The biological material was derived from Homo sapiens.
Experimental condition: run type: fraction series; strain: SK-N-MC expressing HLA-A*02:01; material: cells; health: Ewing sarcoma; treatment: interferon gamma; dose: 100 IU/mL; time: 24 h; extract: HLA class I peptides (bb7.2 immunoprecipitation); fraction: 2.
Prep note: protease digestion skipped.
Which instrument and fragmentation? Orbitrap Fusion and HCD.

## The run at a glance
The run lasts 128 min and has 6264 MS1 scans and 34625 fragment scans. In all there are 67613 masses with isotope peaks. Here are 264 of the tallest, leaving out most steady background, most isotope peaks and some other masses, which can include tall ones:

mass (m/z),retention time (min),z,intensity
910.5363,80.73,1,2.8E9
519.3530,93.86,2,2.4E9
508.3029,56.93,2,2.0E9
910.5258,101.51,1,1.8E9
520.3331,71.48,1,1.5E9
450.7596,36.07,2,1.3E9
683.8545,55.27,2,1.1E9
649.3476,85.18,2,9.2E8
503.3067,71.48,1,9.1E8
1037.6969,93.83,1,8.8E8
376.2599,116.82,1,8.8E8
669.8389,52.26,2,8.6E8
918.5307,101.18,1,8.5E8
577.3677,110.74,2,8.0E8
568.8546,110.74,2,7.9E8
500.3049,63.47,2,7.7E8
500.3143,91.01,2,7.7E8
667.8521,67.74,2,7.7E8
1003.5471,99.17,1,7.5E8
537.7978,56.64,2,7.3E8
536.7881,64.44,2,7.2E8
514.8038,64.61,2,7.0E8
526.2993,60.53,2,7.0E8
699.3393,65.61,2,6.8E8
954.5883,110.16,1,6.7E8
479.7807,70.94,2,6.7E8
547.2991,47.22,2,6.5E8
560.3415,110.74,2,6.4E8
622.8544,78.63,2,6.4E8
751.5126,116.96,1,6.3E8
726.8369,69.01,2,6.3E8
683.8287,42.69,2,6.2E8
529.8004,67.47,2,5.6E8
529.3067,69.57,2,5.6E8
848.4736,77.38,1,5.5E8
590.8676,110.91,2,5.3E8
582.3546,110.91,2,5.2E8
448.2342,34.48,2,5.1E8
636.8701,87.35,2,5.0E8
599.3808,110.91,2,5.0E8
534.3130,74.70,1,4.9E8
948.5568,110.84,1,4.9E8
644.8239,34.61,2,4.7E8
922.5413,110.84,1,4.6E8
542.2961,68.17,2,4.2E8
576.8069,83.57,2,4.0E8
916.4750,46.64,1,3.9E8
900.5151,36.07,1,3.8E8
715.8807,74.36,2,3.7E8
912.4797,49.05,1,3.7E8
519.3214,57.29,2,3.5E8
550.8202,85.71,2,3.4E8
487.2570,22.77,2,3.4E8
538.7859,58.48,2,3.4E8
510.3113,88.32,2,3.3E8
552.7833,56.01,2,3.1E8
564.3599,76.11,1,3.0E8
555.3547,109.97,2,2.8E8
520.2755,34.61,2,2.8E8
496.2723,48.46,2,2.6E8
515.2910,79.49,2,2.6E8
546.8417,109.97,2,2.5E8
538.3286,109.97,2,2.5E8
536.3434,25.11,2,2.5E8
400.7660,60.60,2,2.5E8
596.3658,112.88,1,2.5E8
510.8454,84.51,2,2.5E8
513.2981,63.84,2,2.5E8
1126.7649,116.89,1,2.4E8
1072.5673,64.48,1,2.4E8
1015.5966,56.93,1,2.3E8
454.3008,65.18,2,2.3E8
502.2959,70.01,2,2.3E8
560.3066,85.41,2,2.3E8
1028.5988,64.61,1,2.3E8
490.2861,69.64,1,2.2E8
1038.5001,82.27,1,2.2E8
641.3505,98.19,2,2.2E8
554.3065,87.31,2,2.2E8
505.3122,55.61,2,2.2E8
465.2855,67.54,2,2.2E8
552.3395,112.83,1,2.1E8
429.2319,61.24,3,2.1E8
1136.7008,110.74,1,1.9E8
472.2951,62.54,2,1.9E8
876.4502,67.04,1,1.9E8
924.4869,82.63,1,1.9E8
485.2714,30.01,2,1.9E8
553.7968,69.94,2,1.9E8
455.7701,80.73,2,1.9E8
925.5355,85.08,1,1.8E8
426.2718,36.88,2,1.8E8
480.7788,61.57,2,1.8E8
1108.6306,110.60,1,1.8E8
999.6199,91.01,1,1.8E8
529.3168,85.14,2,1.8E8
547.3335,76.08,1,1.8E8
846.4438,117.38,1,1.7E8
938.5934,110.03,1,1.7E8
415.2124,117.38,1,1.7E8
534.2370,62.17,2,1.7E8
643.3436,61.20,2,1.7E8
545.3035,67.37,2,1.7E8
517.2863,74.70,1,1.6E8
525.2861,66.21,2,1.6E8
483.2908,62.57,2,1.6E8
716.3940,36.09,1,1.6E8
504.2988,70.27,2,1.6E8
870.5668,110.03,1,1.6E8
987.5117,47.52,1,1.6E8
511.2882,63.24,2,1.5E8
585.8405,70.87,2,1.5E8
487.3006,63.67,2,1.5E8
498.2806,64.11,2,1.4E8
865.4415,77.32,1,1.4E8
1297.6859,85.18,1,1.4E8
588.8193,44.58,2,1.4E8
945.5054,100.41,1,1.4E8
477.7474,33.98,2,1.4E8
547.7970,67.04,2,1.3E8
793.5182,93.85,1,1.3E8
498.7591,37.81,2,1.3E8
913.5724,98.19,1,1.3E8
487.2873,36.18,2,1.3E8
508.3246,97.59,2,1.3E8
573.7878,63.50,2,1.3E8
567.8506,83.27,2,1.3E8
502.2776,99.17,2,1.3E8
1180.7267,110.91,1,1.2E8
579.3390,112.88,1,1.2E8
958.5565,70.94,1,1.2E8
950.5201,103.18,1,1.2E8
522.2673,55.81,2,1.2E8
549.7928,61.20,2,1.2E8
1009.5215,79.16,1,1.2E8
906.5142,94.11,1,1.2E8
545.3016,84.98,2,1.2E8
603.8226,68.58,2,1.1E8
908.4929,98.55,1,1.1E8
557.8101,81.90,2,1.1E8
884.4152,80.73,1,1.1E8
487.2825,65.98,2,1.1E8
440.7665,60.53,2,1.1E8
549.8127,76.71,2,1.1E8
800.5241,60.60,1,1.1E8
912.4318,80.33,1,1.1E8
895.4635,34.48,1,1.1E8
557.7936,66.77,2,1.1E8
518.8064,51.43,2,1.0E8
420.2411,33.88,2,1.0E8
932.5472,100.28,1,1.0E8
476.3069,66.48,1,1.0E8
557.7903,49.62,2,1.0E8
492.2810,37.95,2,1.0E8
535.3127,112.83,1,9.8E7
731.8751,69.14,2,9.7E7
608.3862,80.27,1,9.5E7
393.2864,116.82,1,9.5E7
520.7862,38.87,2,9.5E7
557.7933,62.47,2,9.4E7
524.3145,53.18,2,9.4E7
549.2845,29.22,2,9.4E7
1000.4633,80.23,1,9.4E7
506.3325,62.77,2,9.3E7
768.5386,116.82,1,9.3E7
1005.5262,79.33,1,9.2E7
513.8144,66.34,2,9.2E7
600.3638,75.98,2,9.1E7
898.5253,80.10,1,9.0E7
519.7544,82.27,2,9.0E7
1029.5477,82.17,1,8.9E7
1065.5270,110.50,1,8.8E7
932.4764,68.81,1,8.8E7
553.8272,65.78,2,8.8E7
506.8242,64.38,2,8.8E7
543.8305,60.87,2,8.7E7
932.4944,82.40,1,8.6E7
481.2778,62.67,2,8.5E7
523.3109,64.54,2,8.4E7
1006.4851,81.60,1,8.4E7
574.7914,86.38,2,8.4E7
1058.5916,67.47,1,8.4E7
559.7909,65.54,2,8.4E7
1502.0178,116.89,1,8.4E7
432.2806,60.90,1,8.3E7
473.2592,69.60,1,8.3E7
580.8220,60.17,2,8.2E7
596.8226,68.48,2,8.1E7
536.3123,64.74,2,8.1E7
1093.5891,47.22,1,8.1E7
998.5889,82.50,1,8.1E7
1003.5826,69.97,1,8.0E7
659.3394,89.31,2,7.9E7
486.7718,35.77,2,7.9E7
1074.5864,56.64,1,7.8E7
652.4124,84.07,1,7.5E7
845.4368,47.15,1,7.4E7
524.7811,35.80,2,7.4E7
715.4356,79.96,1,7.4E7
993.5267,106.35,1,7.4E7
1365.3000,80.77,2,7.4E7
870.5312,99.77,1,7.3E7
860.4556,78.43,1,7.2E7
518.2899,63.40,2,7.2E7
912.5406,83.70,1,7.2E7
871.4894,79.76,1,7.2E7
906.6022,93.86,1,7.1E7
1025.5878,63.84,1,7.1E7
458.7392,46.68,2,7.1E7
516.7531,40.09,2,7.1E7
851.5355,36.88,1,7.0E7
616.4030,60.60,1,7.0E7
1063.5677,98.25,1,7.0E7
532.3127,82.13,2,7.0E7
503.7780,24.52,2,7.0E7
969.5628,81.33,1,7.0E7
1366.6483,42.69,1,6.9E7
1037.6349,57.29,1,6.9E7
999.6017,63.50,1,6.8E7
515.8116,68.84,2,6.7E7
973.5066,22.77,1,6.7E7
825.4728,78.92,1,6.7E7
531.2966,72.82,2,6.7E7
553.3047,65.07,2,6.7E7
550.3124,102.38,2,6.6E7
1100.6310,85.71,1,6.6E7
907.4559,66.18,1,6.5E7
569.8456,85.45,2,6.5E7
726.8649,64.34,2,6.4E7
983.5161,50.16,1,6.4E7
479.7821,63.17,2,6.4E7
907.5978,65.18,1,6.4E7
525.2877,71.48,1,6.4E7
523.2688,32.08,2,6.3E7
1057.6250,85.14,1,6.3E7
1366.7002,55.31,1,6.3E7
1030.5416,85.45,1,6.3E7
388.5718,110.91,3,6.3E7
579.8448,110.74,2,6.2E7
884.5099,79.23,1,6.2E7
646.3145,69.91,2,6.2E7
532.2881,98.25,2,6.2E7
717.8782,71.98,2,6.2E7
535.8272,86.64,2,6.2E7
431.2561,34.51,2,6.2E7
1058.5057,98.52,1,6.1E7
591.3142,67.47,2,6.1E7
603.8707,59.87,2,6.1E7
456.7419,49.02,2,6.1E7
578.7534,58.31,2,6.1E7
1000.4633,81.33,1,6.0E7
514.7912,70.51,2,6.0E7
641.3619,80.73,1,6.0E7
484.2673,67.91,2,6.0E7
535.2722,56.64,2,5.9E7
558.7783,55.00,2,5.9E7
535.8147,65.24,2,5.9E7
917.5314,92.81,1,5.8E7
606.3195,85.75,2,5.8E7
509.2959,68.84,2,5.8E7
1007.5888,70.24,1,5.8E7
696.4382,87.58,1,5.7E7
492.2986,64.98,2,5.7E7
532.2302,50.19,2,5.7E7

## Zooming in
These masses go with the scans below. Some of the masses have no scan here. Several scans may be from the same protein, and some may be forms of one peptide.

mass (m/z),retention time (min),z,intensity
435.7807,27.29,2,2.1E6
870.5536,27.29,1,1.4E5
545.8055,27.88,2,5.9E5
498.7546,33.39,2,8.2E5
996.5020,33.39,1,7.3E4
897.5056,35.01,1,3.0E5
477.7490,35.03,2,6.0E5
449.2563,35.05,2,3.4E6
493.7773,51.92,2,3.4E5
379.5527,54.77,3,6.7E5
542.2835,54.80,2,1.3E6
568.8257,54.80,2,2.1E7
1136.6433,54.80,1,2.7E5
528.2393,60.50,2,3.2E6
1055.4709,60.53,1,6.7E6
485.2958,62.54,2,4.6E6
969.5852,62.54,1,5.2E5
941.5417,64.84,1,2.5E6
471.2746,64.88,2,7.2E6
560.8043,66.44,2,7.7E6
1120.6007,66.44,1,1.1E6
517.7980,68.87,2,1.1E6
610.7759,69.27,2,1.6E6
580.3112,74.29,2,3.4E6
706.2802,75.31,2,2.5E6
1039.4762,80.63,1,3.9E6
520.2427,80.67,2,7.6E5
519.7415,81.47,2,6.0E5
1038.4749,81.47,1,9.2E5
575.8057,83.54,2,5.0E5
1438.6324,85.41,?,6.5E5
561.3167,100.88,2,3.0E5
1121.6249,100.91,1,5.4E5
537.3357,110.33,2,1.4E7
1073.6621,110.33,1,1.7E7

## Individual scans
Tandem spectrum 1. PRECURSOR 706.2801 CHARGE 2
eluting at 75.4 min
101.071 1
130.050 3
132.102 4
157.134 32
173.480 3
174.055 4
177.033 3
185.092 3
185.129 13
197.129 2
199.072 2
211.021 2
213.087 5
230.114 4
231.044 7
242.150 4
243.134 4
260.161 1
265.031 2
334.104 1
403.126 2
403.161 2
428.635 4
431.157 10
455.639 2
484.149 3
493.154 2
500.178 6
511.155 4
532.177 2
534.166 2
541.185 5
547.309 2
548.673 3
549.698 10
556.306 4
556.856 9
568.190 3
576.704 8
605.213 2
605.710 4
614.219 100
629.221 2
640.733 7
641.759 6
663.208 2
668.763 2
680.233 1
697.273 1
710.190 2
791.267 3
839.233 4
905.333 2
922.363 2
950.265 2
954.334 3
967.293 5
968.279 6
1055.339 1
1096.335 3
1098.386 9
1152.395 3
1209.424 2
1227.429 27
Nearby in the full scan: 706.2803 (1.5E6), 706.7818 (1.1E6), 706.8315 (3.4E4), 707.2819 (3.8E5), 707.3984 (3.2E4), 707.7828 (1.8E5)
Best candidate: no reliable match

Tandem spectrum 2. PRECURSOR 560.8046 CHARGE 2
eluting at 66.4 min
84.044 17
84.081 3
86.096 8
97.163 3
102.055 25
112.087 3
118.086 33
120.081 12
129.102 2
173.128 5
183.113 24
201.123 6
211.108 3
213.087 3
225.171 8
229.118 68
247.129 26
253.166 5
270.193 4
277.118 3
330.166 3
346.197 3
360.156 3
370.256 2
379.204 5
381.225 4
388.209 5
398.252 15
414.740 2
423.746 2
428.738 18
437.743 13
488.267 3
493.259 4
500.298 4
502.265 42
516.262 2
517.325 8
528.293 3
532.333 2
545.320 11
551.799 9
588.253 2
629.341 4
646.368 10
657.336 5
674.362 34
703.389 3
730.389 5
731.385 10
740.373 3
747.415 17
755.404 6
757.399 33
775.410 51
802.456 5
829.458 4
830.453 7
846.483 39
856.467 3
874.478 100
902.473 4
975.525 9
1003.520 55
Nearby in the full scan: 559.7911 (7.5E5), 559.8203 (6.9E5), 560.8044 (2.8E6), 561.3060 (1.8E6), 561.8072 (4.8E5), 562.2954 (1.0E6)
Best candidate: RLQFETVEV (0.99)
Source protein: Nuclear receptor subfamily 0 group B member 1 (NR0B1, P51843)
Ion assignments:
- b7, 874.478
- y2-H2O, 229.118
- b8, 1003.520
- b6, 775.410
- b8^2, 502.265
- a7, 846.483
- b5, 674.362
- y1, 118.086
- b6-H2O, 757.399
- y2, 247.129
- immonium E, 102.055
- int TV-H2O, 183.113
- b7-H2O^2, 428.738
- a6, 747.415
- immonium E-H2O, 84.044
- b3, 398.252
- b7^2, 437.743
- immonium F, 120.081
- b4, 545.320
- a5, 646.368
- a8, 975.525
- precursor-H2O^2, 551.799
- a4, 517.325
- immonium L/I, 86.096
- int TV, 201.123
- int TV-CO, 173.128
- b6-H2O^2, 379.204
- b2-NH3, 253.166
- b6^2, 388.209
- b5-NH3, 657.336
- b8-H2O^2, 493.259
- b3-NH3, 381.225
- b2, 270.193
- b7-H2O, 856.467
- b4-NH3, 528.293
- y3, 346.197
- immonium R-NH3, 112.087
- int ETV, 330.166
- int FE, 277.118
- a3, 370.256

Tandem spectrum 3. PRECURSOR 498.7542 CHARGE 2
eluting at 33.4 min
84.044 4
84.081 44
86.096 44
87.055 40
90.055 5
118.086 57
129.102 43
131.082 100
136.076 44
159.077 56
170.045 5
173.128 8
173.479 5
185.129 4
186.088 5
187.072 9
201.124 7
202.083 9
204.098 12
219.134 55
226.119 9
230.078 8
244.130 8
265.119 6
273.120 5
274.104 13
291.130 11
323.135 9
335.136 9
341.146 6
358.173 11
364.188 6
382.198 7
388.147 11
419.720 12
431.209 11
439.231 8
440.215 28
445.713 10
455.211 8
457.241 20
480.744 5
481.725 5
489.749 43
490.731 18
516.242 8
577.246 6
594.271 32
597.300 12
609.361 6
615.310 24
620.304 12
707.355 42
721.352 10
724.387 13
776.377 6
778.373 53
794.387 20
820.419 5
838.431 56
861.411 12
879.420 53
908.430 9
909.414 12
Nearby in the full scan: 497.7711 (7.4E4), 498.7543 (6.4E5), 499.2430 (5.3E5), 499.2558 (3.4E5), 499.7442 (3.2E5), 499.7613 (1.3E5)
Best candidate: SANDKVYTV (0.99)
Source protein: Phosphoglucomutase-1 (PGM1, P36871)
Ion assignments:
- a2, 131.082
- y1, 118.086
- y7, 838.431
- b2, 159.077
- y2, 219.134
- b8, 879.420
- b7, 778.373
- immonium K-NH3, 84.081
- immonium Y, 136.076
- precursor-H2O^2, 489.749
- y6-NH3, 707.355
- immonium N, 87.055
- b8^2, 440.215
- b6, 615.310
- int NDKV, 457.241
- y6, 724.387
- b8-H2O, 861.411
- y7^2, 419.720
- b6-H2O, 597.300
- b4, 388.147
- b8-H2O^2, 431.209
- int NDK, 358.173
- int ND-CO, 202.083
- int ND, 230.078
- b5, 516.242
- int DK, 244.130
- y2-H2O, 201.124
- y3, 382.198
- y5, 609.361
- int YT, 265.119
- y3-H2O, 364.188
- b3, 273.120
- y7-H2O, 820.419
- int AN, 186.088
Looks chimeric with: KMNGYISNA, 2+, precursor 499.24. Ions: y1 90.055, y2 204.098, y3 291.130, b5 594.271, b7 794.387, b8 908.430

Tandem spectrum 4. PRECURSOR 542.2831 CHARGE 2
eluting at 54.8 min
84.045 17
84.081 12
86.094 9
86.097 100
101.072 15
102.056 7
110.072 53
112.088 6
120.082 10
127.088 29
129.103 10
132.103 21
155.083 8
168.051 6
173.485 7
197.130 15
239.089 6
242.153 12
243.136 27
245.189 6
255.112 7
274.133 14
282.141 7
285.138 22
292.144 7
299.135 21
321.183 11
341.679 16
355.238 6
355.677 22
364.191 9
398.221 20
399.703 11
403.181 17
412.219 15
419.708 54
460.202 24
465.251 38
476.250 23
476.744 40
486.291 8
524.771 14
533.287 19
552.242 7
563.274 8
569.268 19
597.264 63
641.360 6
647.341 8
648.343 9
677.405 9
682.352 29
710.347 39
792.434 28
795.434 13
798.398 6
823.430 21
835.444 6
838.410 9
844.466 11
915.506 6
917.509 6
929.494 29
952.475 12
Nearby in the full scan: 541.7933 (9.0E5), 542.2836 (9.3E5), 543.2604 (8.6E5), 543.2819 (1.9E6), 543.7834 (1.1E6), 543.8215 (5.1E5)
Best candidate: GPHDRFIEL (0.99)
Source protein: Nuclear receptor subfamily 0 group B member 1 (NR0B1, P51843)
Ion assignments:
- immonium L/I, 86.097
- immonium H, 110.072
- b8^2, 476.744
- b6, 710.347
- y7^2, 465.251
- a2, 127.088
- y7, 929.494
- a6, 682.352
- y6, 792.434
- y2-H2O, 243.136
- b6^2, 355.677
- y1, 132.103
- b7, 823.430
- precursor-H2O^2, 533.287
- immonium E-H2O, 84.045
- b7^2, 412.219
- b3-H2O, 274.133
- a7, 795.434
- b8, 952.475
- immonium F, 120.082
- y5, 677.405
- b5, 563.274
- b2, 155.083
- immonium E, 102.056
- b5^2, 282.141
- b3, 292.144
- immonium R-NH3, 112.088
Looks chimeric with: RMDGHIQLI, 2+, precursor 541.79. Ions: y2 245.189, b3 403.181, b4 460.202, b5 597.264, b7 838.410

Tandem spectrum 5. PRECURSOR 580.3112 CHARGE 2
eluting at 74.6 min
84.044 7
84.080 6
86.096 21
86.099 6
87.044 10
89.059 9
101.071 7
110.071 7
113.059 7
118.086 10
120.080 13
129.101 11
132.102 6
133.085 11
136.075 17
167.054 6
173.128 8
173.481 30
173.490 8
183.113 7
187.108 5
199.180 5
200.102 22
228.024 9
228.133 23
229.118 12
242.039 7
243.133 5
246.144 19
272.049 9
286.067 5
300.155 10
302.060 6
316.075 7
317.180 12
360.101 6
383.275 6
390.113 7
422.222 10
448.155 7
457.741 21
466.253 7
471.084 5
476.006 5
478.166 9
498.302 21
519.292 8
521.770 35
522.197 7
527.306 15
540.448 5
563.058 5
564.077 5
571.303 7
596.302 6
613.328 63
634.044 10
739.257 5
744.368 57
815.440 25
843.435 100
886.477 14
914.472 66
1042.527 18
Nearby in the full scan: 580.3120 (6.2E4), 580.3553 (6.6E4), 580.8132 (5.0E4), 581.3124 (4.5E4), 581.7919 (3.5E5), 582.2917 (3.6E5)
Best candidate: RLIDDMVAQV (0.99)
Source protein: Isocitrate dehydrogenase [NADP], mitochondrial (IDH2, P48735)
Ion assignments:
- b7, 843.435
- b8, 914.472
- b5, 613.328
- b6, 744.368
- b9^2, 521.770
- a7, 815.440
- y2-H2O, 228.133
- int AQ, 200.102
- b4, 498.302
- b8^2, 457.741
- immonium L/I, 86.096
- y2, 246.144
- b9, 1042.527
- a8, 886.477
- y3, 317.180
- y2-NH3, 229.118
- b7^2, 422.222
- y1, 118.086
- y3-NH3, 300.155
- precursor-H2O^2, 571.303
- immonium Q-NH3, 84.044
- immonium Q, 101.071
- b3, 383.275
- b5-NH3, 596.302

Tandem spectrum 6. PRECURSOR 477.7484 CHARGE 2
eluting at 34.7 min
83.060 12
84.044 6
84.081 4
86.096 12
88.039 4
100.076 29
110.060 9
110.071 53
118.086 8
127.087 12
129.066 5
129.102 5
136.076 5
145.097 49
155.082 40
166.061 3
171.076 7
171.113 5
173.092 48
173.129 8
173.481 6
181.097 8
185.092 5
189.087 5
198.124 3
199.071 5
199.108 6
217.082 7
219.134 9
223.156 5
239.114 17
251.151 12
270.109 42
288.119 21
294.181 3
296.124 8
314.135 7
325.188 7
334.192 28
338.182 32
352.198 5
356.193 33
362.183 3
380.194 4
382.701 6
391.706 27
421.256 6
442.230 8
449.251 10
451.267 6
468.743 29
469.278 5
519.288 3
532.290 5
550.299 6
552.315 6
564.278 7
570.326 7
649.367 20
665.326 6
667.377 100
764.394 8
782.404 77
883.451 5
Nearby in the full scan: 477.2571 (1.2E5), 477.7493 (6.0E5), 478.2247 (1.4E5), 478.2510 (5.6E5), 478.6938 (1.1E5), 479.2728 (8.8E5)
Best candidate: ATDPTIHTV (0.99)
Source protein: Alpha-1,2-mannosyltransferase ALG9 (ALG9, Q9H6U8)
Ion assignments:
- y6, 667.377
- y7, 782.404
- immonium H, 110.071
- a2, 145.097
- b2, 173.092
- b3-H2O, 270.109
- b2-H2O, 155.082
- y3, 356.193
- y3-H2O, 338.182
- y1-H2O, 100.076
- precursor-H2O^2, 468.743
- y6^2, 334.192
- y7^2, 391.706
- b3, 288.119
- y6-H2O, 649.367
- int HT, 239.114
- int IH, 251.151
- immonium L/I, 86.096
- int PTIH, 449.251
- y2, 219.134
- int PT-H2O, 181.097
- y1, 118.086
- int TDP-H2O, 296.124
- y8^2, 442.230
- y7-H2O, 764.394
- y6-H2O^2, 325.188
- y5, 570.326
- int TD, 217.082
- int TDP, 314.135
- int PTIHT, 550.299
- y4-H2O, 451.267
- y5-H2O, 552.315
- int PT, 199.108
- y7-H2O^2, 382.701
- int TIH, 352.198
- int TD-CO, 189.087
- int PT-CO, 171.113
- y4, 469.278
- y8, 883.451
- int TD-H2O, 199.071
- int IH-CO, 223.156
- immonium D, 88.039

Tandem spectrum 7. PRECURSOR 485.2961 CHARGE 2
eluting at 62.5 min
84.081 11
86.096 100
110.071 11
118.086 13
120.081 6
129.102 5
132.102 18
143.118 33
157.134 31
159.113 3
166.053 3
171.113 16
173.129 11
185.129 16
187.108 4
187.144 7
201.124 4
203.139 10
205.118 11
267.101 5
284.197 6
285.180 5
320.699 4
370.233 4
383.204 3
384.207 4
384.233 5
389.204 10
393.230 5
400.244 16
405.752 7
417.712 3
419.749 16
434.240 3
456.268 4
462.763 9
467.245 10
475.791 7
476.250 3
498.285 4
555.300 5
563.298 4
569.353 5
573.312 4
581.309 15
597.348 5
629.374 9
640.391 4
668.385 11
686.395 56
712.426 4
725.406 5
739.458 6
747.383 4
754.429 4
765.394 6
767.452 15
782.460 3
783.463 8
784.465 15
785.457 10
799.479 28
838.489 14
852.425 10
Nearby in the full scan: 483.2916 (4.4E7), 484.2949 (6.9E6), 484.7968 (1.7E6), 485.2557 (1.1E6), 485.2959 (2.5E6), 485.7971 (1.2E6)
Best candidate: GLLGGRNVAL (0.99)
Source protein: Nuclear receptor subfamily 0 group B member 1 (NR0B1, P51843)
Ion assignments:
- immonium L/I, 86.096
- y7, 686.395
- a2, 143.118
- y8, 799.479
- y1, 132.102
- y2-H2O, 185.129
- y8^2, 400.244
- b9^2, 419.749
- b2, 171.113
- b8, 767.452
- b9, 838.489
- b7, 668.385
- y2, 203.139
- y6, 629.374
- b3, 284.197
- a8, 739.458
- b8^2, 384.233
- a7, 640.391
- y8-NH3, 782.460
Looks chimeric with: KAFSFPSSV, 2+, precursor 485.26. Ions: y1 118.086, y2 205.118, y4 389.204, b4 434.240, b5 581.309, b7 765.394, b8 852.425

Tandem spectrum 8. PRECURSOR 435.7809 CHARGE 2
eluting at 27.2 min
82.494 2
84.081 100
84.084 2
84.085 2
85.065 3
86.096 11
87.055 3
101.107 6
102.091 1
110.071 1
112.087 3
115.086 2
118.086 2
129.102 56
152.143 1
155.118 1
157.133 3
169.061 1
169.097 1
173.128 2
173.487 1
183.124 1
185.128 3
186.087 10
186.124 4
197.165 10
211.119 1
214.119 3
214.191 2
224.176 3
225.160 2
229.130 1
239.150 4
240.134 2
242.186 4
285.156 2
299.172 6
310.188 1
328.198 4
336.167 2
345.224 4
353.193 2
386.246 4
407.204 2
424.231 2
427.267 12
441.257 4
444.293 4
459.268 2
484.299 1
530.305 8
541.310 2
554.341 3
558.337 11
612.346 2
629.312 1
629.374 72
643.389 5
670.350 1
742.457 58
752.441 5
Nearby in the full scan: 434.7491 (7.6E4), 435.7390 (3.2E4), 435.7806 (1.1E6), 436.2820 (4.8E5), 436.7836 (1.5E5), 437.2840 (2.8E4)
Best candidate: KLANVRAV (0.99)
Source protein: DNA methyltransferase 1-associated protein 1 (DMAP1, Q9NPF5)
Ion assignments:
- immonium K-NH3, 84.081
- y6, 629.374
- y7, 742.457
- b4, 427.267
- immonium L/I, 86.096
- y5, 558.337
- int AN, 186.087
- a1, 101.107
- int LAN, 299.172
- int NV-CO, 186.124
- y3, 345.224
- y4, 444.293
- y3-NH3, 328.198
- int ANVR, 441.257
- b2, 242.186
- int LA, 185.128
- b2-H2O, 224.176
- int LA-CO, 157.133
- int NV, 214.119
- immonium R-NH3, 112.087
- immonium N, 87.055
- b2-NH3, 225.160
- y5-NH3, 541.310
- a2, 214.191
- int ANV, 285.156
- y6-NH3, 612.346
- y1, 118.086

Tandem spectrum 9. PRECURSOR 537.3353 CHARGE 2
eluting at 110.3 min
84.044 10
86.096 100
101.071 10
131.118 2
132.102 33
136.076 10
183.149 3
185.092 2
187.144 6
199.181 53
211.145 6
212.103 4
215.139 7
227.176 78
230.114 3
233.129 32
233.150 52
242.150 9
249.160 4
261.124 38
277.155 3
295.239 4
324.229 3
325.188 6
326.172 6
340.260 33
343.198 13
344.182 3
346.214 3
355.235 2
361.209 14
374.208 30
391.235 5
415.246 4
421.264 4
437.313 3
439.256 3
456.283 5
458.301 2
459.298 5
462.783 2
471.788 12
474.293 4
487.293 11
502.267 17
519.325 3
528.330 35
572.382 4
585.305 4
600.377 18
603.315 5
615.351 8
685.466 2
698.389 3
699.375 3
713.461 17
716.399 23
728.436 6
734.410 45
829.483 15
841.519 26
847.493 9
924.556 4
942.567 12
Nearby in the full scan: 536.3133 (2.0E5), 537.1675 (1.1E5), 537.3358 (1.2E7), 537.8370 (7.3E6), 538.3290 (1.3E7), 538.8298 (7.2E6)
Best candidate: ILLPYLQTL (0.99)
Source protein: Protein mono-ADP-ribosyltransferase TIPARP (TIPARP, Q7Z3E1)
Ion assignments:
- immonium L/I, 86.096
- b2, 227.176
- a2, 199.181
- y2, 233.150
- y6, 734.410
- int PY, 261.124
- precursor-H2O^2, 528.330
- y1, 132.102
- b3, 340.260
- int PY-CO, 233.129
- int LPY, 374.208
- b7, 841.519
- y6-H2O, 716.399
- b5, 600.377
- int PYLQ, 502.267
- b6, 713.461
- y7-H2O, 829.483
- y3, 361.209
- y3-H2O, 343.198
- b8, 942.567
- int LLPY, 487.293
- immonium Q, 101.071
- immonium Q-NH3, 84.044
- immonium Y, 136.076
- int LQ, 242.150
- y7, 847.493
- y2-H2O, 215.139
- int LP, 211.145
- int PYLQT, 603.315
- y4-H2O, 456.283
- a5, 572.382
- y4, 474.293
- int QT-H2O, 212.103
- int YL-CO, 249.160
- b8-H2O, 924.556
- y3-NH3, 344.182
- int LP-CO, 183.149
- int QT, 230.114
- int YL, 277.155
- int LLP, 324.229
- b4, 437.313
- a6, 685.466

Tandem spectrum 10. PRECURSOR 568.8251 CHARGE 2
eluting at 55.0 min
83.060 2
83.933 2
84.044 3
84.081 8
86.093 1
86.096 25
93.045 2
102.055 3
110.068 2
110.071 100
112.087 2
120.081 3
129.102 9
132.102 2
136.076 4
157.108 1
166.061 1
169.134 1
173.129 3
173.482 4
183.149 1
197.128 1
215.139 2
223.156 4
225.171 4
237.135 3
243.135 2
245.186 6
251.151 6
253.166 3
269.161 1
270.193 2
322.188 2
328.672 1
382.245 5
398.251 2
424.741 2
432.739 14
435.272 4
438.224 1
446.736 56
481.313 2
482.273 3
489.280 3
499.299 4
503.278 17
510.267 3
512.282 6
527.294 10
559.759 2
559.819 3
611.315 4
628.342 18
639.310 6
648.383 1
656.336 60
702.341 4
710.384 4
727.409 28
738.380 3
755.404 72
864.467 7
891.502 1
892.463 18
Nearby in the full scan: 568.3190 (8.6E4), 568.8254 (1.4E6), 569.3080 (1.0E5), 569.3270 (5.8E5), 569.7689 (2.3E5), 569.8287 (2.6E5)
Best candidate: RLQEEVHLL (0.99)
Source protein: Kazrin (KAZN, Q674X7)
Ion assignments:
- immonium H, 110.071
- b6, 755.404
- b5, 656.336
- b7^2, 446.736
- a6, 727.409
- immonium L/I, 86.096
- b7, 892.463
- a5, 628.342
- b8^2, 503.278
- b4, 527.294
- a7, 864.467
- y2, 245.186
- b5-NH3, 639.310
- int HL, 251.151
- y3, 382.245
- a4, 499.299
- int HL-CO, 223.156
- b4-NH3, 510.267
- immonium E-H2O, 84.044
- immonium E, 102.055
- b6-NH3, 738.380
- b2-NH3, 253.166
- precursor-H2O^2, 559.819
- int VH, 237.135
- immonium R-NH3, 112.087
- b3, 398.251
- y1, 132.102
- b2, 270.193
- y4, 481.313
- b7-NH3^2, 438.224
- b5^2, 328.672

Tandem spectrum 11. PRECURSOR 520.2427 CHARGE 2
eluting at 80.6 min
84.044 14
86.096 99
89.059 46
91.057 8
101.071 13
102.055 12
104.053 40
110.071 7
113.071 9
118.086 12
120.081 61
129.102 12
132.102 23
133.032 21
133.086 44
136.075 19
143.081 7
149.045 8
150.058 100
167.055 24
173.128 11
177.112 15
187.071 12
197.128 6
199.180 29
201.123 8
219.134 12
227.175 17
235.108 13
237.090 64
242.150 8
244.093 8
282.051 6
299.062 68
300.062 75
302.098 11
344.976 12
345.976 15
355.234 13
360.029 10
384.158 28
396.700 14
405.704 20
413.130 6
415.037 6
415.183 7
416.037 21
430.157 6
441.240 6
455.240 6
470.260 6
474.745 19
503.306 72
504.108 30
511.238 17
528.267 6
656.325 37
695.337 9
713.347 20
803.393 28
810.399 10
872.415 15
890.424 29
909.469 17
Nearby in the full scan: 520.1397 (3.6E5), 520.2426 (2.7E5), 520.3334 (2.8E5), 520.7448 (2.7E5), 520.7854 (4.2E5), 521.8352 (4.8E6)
Best candidate: LLQDGEFSM (0.99)
Source protein: Profilin-1 (PFN1, P07737)
Ion assignments:
- y1, 150.058
- immonium L/I, 86.096
- y2, 237.090
- immonium F, 120.081
- immonium M, 104.053
- b6, 656.325
- a2, 199.180
- b8, 890.424
- y3, 384.158
- b7, 803.393
- b2, 227.175
- precursor-H2O^2, 511.238
- b8-H2O, 872.415
- immonium E-H2O, 84.044
- immonium Q, 101.071
- b3, 355.234
- int FS, 235.108
- immonium E, 102.055
- int GE, 187.071
- int DGE, 302.098
- int QD, 244.093
- int LQ, 242.150
- int QDGE, 430.157
- b4, 470.260

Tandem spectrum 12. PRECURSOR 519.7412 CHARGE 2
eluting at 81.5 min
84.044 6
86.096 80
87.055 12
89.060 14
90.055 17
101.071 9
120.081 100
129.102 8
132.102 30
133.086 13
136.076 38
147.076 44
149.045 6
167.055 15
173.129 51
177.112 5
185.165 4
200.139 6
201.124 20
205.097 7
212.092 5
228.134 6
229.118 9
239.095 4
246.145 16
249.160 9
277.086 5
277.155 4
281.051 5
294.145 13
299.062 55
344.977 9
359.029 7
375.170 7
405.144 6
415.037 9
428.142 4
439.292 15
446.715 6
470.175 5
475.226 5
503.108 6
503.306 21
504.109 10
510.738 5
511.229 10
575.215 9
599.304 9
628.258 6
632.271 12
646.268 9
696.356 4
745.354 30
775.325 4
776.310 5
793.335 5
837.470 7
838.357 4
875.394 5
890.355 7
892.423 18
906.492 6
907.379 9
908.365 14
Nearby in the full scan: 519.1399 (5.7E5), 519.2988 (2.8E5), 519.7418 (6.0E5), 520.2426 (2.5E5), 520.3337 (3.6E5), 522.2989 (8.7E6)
Best candidate: SLDDNTFNL (0.99)
Source protein: Dynein axonemal heavy chain 10 (DNAH10, Q8IVF4)
Ion assignments:
- immonium F, 120.081
- immonium L/I, 86.096
- a2, 173.129
- y1, 132.102
- b2, 201.124
- y2, 246.145
- immonium N, 87.055
- precursor-NH3^2, 511.229
- b8, 907.379
- y2-NH3, 229.118
- b6, 646.268
- b8-NH3, 890.355
- b6-H2O, 628.258
- y2-H2O, 228.134
- precursor-H2O^2, 510.738
- b7-NH3, 776.310
- b7, 793.335
- b7-H2O, 775.325
- y7, 838.357
Looks chimeric with: VLQEEPPLL, 2+, precursor 519.30. Ions: y4 439.292, b5 599.304, b6 696.356, b8 906.492

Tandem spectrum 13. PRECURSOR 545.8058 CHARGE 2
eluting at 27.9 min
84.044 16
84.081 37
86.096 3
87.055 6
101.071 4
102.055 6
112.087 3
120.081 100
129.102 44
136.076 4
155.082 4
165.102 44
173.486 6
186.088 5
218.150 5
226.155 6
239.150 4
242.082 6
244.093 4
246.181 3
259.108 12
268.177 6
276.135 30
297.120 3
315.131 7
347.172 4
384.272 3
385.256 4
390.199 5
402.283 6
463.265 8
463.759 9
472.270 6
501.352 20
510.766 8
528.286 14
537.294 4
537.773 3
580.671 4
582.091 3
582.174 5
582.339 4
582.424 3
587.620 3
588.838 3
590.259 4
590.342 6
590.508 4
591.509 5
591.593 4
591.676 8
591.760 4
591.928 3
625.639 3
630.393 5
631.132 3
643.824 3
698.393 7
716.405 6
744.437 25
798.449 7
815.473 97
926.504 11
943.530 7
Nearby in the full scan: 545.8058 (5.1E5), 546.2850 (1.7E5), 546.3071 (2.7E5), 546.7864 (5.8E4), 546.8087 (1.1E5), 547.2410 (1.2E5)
Best candidate: FQANEVRKV (0.99)
Source protein: Inosine-5'-monophosphate dehydrogenase 1 (IMPDH1, P20839) (or a close relative)
Ion assignments:
- immonium F, 120.081
- y7, 815.473
- immonium K-NH3, 84.081
- b2, 276.135
- y6, 744.437
- y4, 501.352
- immonium E-H2O, 84.044
- b2-NH3, 259.108
- y8-NH3, 926.504
- y8-NH3^2, 463.759
- y8-H2O^2, 463.265
- y7-NH3, 798.449
- int ANE, 315.131
- y8, 943.530
- y3, 402.283
- y8^2, 472.270
- immonium E, 102.055
- immonium N, 87.055
- y5, 630.393
- int AN, 186.088
- b5, 590.259
- b3, 347.172
- y3-NH3, 385.256
- immonium Q, 101.071
- int NE, 244.093
- precursor-NH3^2, 537.294
- immonium R-NH3, 112.087
- int ANE-H2O, 297.120
- y3-H2O, 384.272
- y2, 246.181

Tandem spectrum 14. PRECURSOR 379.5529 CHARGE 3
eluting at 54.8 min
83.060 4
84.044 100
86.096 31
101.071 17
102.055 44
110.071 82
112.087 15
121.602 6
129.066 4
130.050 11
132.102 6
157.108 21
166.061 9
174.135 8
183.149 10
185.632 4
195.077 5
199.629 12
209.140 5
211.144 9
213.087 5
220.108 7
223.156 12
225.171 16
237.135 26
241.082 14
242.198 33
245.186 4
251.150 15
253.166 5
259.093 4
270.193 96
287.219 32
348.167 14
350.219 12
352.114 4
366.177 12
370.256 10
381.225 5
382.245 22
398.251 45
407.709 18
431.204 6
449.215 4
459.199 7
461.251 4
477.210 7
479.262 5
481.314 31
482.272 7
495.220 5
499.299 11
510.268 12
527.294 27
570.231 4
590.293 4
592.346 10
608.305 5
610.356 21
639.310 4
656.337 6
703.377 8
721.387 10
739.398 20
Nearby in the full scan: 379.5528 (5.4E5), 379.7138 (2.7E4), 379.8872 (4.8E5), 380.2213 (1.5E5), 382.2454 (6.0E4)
The same neutral mass as scan 10, in a different charge state and at about the same time. Shared peaks include that scan's b2, b3, b4, b5, y1, y2, y3 and y4.
Best candidate: RLQEEVHLL (0.99)
Source protein: Kazrin (KAZN, Q674X7)
Ion assignments:
- immonium E-H2O, 84.044
- b2, 270.193
- immonium H, 110.071
- b3, 398.251
- immonium E, 102.055
- a2, 242.198
- y4, 481.314
- immonium L/I, 86.096
- b4, 527.294
- int VH, 237.135
- y3, 382.245
- y5, 610.356
- y6, 739.398
- immonium Q, 101.071
- int HL, 251.150
- immonium R-NH3, 112.087
- int EE-H2O, 241.082
- int EVH-H2O, 348.167
- b4-NH3, 510.268
- int VHL, 350.219
- int EVH, 366.177
- b3^2, 199.629
- int HL-CO, 223.156
- a4, 499.299
- a3, 370.256
- y5-H2O, 592.346
- y6-H2O, 721.387
- y1, 132.102
- b5, 656.337
- b3-NH3, 381.225
- b2-NH3, 253.166
- int VH-CO, 209.140
- int EVHL, 479.262
- int EEVH, 495.220
- b5-NH3, 639.310
- y2, 245.186
- int EE, 259.093

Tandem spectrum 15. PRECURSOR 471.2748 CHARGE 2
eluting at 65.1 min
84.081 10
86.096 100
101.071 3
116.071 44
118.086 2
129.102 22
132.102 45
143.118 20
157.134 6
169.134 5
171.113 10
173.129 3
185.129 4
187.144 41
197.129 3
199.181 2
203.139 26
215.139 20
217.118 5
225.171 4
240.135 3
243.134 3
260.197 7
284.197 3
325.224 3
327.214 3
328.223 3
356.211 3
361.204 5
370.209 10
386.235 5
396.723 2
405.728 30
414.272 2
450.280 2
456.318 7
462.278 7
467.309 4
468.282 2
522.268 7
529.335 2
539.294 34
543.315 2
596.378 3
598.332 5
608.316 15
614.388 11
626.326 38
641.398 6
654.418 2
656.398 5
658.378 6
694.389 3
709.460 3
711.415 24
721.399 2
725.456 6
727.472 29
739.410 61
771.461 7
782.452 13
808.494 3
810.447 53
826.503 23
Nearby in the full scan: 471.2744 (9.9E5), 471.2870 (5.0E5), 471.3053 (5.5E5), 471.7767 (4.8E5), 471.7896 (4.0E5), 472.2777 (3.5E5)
Best candidate: RLGPDSLAL (0.99)
Source protein: Tubulin polyglutamylase complex subunit 1 (TPGS1, Q6ZTW0)
Ion assignments:
- immonium L/I, 86.096
- b7, 739.410
- b8, 810.447
- y1, 132.102
- b6, 626.326
- b5, 539.294
- b8^2, 405.728
- y2, 203.139
- a7, 711.415
- int LG-CO, 143.118
- b6-H2O, 608.316
- a8, 782.452
- b7^2, 370.209
- int LG, 171.113
- b5-NH3, 522.268
- b7-H2O^2, 361.204
- a6, 598.332
- y2-H2O, 185.129
- b3, 327.214
- b7-H2O, 721.399
- b8-H2O^2, 396.723
Looks chimeric with: TLIGTPVKI, 2+, precursor 471.31. Ions: b2 215.139, y2 260.197, b3 328.223, y4 456.318, y6 614.388, y7 727.472

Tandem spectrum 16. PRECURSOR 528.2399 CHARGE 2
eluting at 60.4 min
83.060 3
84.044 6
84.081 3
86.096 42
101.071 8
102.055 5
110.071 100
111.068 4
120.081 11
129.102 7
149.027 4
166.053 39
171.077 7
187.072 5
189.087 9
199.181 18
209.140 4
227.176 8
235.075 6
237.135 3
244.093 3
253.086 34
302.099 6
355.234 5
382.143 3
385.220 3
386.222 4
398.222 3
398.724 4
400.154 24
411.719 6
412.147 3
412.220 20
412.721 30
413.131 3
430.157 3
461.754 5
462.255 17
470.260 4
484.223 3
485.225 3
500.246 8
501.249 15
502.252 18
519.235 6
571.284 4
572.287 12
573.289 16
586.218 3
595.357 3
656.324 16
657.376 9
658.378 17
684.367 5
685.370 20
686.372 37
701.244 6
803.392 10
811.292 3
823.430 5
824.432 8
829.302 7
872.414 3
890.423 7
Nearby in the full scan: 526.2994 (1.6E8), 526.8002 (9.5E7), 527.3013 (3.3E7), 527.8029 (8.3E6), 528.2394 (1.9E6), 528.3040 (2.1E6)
Compared with scan 11, this peptide measures about 15.99 Da heavier. The peaks in common include that scan's b2, b3, b4, b6, b7 and b8. Moved by the same mass: scan 11's y1 to 166.053, y2 to 253.086, y3 to 400.154.
Best candidate: LLQDGEFSM(ox) (0.99)
Source protein: Profilin-1 (PFN1, P07737)
Ion assignments:
- immonium L/I, 86.096
- y1, 166.053
- y2, 253.086
- y3, 400.154
- a2, 199.181
- b6, 656.324
- immonium F, 120.081
- b7, 803.392
- y2-CH4SO, 189.087
- b2, 227.176
- immonium Q, 101.071
- b8, 890.423
- y7, 829.302
- precursor-H2O^2, 519.235
- y2-H2O, 235.075
- int DGE, 302.099
- y6, 701.244
- immonium E-H2O, 84.044
- b3, 355.234
- immonium E, 102.055
- b4, 470.260
- y3-H2O, 382.143
- int QDGE, 430.157
- y5, 586.218
- b8-H2O, 872.414
- y7-H2O, 811.292

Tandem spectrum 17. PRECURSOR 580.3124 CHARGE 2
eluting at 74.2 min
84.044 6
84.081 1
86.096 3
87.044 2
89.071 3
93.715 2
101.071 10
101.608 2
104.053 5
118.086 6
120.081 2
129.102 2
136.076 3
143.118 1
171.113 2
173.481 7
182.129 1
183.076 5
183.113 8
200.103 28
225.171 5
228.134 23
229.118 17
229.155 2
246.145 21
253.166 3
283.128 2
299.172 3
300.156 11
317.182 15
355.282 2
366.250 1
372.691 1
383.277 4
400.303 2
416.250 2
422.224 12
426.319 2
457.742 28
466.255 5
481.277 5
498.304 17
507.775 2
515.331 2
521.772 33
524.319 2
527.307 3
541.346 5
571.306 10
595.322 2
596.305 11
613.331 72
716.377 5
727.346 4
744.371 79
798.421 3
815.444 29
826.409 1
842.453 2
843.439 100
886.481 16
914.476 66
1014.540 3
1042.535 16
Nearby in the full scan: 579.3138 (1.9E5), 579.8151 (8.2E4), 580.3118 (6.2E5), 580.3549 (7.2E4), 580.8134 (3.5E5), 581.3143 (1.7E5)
Same precursor as scan 5 and at about the same time. The peaks in common include scan 5's b7^2, b8, b8^2, b9, b9^2, y1, y2 and y3.
Best candidate: RLIDDMVAQV (0.99)
Source protein: Isocitrate dehydrogenase [NADP], mitochondrial (IDH2, P48735)
Ion assignments:
- b7, 843.439
- b6, 744.371
- b5, 613.331
- b8, 914.476
- b9^2, 521.772
- a7, 815.444
- b8^2, 457.742
- int AQ, 200.103
- y2-H2O, 228.134
- y2, 246.145
- b4, 498.304
- y2-NH3, 229.118
- b9, 1042.535
- a8, 886.481
- y3, 317.182
- b7^2, 422.224
- b5-NH3, 596.305
- y3-NH3, 300.156
- immonium Q, 101.071
- precursor-H2O^2, 571.306
- immonium Q-NH3, 84.044
- y1, 118.086
- immonium M, 104.053
- b4-NH3, 481.277
- a6, 716.377
- b3, 383.277
- b6-NH3, 727.346
- immonium L/I, 86.096
- a9, 1014.540
- b2-NH3, 253.166
- y3-H2O, 299.172
- b5-H2O, 595.322
- y4, 416.250
- int VA, 171.113
- a3, 355.282
- int VA-CO, 143.118
- b7-NH3, 826.409
- b3-NH3, 366.250
- b6^2, 372.691

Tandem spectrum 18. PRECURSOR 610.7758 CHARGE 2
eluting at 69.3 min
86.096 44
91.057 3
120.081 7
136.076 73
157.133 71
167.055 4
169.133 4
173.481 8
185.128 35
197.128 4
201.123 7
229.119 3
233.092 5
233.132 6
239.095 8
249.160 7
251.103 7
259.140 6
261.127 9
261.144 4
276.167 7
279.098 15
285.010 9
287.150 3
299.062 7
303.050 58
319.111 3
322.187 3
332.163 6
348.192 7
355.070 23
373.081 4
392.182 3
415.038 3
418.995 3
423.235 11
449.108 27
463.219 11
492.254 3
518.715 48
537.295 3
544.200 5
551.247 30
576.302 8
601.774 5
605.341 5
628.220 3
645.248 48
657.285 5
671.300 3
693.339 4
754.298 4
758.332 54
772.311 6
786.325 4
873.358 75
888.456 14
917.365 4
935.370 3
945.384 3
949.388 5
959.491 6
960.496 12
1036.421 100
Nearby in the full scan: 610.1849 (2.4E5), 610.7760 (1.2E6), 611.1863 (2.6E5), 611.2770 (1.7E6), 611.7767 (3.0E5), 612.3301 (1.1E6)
Best candidate: no peptide assigned

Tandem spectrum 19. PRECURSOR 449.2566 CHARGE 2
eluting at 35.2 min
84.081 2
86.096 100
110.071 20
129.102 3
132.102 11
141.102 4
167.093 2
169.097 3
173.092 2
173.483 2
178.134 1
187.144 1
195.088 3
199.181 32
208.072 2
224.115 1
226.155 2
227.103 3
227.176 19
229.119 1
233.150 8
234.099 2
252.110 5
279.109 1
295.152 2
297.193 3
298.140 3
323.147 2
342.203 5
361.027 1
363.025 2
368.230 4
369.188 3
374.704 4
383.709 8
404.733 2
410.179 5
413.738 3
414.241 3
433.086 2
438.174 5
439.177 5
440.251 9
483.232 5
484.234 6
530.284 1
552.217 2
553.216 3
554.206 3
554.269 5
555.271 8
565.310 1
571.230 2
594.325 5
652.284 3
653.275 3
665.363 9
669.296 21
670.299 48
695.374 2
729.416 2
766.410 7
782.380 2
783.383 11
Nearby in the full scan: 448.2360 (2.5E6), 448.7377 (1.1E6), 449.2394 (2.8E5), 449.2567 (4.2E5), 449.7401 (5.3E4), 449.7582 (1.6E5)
Best candidate: APKAPEATL (0.99)
Source protein: Nuclear receptor subfamily 0 group B member 1 (NR0B1, P51843)
Ion assignments:
- immonium L/I, 86.096
- y1, 132.102
- b7, 665.363
- precursor-H2O^2, 440.251
- b8^2, 383.709
- y2, 233.150
- b8, 766.410
- b6, 594.325
- a2, 141.102
- b8-H2O^2, 374.704
- b4, 368.230
- b2, 169.097
- int APE, 298.140
- y8^2 iso1, 414.241
- y8^2, 413.738
- int PE, 227.103
- b3, 297.193
- int PK, 226.155
- immonium K-NH3, 84.081
- y8-H2O^2, 404.733
- int AT, 173.092
- y7, 729.416
- y5, 530.284
Looks chimeric with: ILDAGGHNV, 2+, precursor 448.24. Ions: b2 227.176, b3 342.203, y3 369.188, y5 483.232, y6 554.269, y7 669.296, y8 782.380

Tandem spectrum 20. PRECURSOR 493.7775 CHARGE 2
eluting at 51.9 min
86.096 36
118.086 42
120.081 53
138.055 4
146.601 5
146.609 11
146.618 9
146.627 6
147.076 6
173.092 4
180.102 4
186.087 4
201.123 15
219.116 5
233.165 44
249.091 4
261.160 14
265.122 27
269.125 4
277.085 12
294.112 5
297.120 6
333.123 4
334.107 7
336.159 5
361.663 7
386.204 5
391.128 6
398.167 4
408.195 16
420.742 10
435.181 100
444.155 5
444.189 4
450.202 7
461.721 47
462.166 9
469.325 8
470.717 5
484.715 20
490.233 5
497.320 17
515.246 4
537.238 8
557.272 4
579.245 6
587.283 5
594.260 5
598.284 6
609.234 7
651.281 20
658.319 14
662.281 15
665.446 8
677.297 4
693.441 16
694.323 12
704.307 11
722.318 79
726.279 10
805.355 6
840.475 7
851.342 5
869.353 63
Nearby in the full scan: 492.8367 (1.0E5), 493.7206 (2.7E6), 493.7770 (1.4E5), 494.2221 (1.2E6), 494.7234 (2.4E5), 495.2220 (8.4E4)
Best candidate: RLNLPVM(ox)GA (0.90)
Source protein: Proline/serine-rich coiled-coil protein 1 (PSRC1, Q6PGN9)
Ion assignments:
- immonium L/I, 86.096
- b4, 497.320
- b6, 693.441
- b7^2, 420.742
- a6, 665.446
- a4, 469.325
- b7, 840.475
- y2, 147.076
- y5, 490.233
- y3, 294.112

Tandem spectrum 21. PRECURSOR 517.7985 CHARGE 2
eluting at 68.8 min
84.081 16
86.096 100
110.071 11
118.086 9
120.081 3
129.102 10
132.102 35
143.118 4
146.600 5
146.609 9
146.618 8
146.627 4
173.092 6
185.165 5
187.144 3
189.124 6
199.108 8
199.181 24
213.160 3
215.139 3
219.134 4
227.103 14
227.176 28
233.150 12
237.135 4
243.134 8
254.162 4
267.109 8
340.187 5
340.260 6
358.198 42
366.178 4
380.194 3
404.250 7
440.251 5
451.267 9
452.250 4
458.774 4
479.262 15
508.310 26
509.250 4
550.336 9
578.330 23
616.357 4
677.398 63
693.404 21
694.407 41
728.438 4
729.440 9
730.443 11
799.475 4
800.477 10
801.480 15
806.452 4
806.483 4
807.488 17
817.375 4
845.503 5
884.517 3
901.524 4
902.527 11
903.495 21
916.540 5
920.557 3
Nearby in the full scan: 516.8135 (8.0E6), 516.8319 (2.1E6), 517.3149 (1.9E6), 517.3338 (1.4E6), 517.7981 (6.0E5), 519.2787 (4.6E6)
Best candidate: VLEHVVPEL (0.99)
Source protein: Signal-induced proliferation-associated 1-like protein 1 (SIPA1L1, O43166)
Ion assignments:
- immonium L/I, 86.096
- b6, 677.398
- y3, 358.198
- y1, 132.102
- b5, 578.330
- b8, 903.495
- b4, 479.262
- int PE, 227.103
- immonium H, 110.071
- a5, 550.336
- a4, 451.267
- int PE-CO, 199.108
- int EH, 267.109
- y2-H2O, 243.134
- a2, 185.165
- y3-H2O, 340.187
- int EHV, 366.178
- int HV, 237.135
- b8^2, 452.250
- b2, 213.160
- int LEH, 380.194

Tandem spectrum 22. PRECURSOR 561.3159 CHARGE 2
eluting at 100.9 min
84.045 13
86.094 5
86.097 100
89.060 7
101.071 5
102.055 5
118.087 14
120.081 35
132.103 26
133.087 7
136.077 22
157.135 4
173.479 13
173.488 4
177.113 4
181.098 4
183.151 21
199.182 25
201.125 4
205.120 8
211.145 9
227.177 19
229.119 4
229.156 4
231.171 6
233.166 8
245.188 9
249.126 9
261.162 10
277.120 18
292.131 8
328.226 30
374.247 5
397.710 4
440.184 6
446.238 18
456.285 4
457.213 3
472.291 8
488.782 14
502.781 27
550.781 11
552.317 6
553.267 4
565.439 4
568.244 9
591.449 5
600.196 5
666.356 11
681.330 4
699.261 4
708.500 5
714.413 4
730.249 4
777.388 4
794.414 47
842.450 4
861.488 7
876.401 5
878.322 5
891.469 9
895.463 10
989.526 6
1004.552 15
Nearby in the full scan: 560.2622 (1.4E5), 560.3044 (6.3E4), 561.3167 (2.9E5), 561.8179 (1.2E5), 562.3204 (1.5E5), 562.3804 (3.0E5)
Best candidate: IIFEYQPLV (0.99)
Source protein: Ankyrin repeat and SOCS box protein 6 (ASB6, Q9NWX5)
Ion assignments:
- immonium L/I, 86.097
- b6, 794.414
- immonium F, 120.081
- y3, 328.226
- a2, 199.182
- immonium Y, 136.077
- int PL-CO, 183.151
- b2, 227.177
- int FE, 277.120
- b8, 1004.552
- y1, 118.087
- immonium E-H2O, 84.045
- b5, 666.356
- int IF, 261.162
- y7, 895.463
- int PL, 211.145
- int FE-CO, 249.126
- b7, 891.469
- int FEYQ, 568.244
- int YQ, 292.131
- int IF-CO, 233.166
- y2, 231.171
- precursor-H2O^2, 552.317
- int FEY, 440.184
- immonium E, 102.055
- immonium Q, 101.071
- b3, 374.247
- b6-NH3, 777.388
- int IFEY, 553.267
- y4, 456.285

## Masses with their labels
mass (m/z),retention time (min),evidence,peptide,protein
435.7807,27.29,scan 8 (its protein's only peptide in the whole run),KLANVRAV,DMAP1 (rests on one peptide)
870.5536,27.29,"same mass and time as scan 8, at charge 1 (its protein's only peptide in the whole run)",KLANVRAV,DMAP1 (rests on one peptide)
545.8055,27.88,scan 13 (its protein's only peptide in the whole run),FQANEVRKV,IMPDH1 (or a close relative) (rests on one peptide)
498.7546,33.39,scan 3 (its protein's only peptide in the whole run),SANDKVYTV,PGM1 (rests on one peptide)
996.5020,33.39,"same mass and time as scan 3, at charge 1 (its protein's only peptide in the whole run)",SANDKVYTV,PGM1 (rests on one peptide)
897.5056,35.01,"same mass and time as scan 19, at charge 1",APKAPEATL,NR0B1
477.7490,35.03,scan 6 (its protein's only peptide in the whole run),ATDPTIHTV,ALG9 (rests on one peptide)
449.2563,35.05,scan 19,APKAPEATL,NR0B1
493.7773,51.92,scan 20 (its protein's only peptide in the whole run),RLNLPVM(ox)GA,PSRC1 (rests on one peptide)
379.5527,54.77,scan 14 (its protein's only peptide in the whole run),RLQEEVHLL,KAZN (rests on one peptide)
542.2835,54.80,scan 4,GPHDRFIEL,NR0B1
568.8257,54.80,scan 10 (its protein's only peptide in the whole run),RLQEEVHLL,KAZN (rests on one peptide)
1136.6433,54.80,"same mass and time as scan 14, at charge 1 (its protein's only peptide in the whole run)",RLQEEVHLL,KAZN (rests on one peptide)
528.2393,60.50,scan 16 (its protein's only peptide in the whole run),LLQDGEFSM(ox),PFN1 (rests on one peptide)
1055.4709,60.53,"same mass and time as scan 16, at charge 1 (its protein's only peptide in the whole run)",LLQDGEFSM(ox),PFN1 (rests on one peptide)
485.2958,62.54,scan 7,GLLGGRNVAL,NR0B1
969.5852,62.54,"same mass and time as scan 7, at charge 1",GLLGGRNVAL,NR0B1
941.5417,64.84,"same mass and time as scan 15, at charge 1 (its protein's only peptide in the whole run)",RLGPDSLAL,TPGS1 (rests on one peptide)
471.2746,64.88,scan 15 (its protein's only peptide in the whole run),RLGPDSLAL,TPGS1 (rests on one peptide)
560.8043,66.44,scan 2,RLQFETVEV,NR0B1
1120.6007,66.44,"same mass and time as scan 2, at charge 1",RLQFETVEV,NR0B1
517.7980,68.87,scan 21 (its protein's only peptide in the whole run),VLEHVVPEL,SIPA1L1 (rests on one peptide)
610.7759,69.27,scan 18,unassigned,-
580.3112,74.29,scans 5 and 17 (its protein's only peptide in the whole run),RLIDDMVAQV,IDH2 (rests on one peptide)
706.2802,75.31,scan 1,unassigned,-
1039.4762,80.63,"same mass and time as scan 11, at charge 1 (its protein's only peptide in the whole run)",LLQDGEFSM,PFN1 (rests on one peptide)
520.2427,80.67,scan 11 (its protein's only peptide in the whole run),LLQDGEFSM,PFN1 (rests on one peptide)
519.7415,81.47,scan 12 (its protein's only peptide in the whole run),SLDDNTFNL,DNAH10 (rests on one peptide)
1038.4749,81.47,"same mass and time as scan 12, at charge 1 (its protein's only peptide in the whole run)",SLDDNTFNL,DNAH10 (rests on one peptide)
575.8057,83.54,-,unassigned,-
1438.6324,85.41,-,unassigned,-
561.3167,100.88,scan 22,IIFEYQPLV,ASB6
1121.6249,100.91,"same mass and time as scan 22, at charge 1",IIFEYQPLV,ASB6
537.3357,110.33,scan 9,ILLPYLQTL,TIPARP
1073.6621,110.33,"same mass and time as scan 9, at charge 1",ILLPYLQTL,TIPARP

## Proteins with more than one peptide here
- Scans 2, 4, 7 and 19: 4 peptides of Nuclear receptor subfamily 0 group B member 1 (NR0B1, P51843). These scans cover residues 53-62, 93-101, 303-311 and 421-429 of its 470 residues.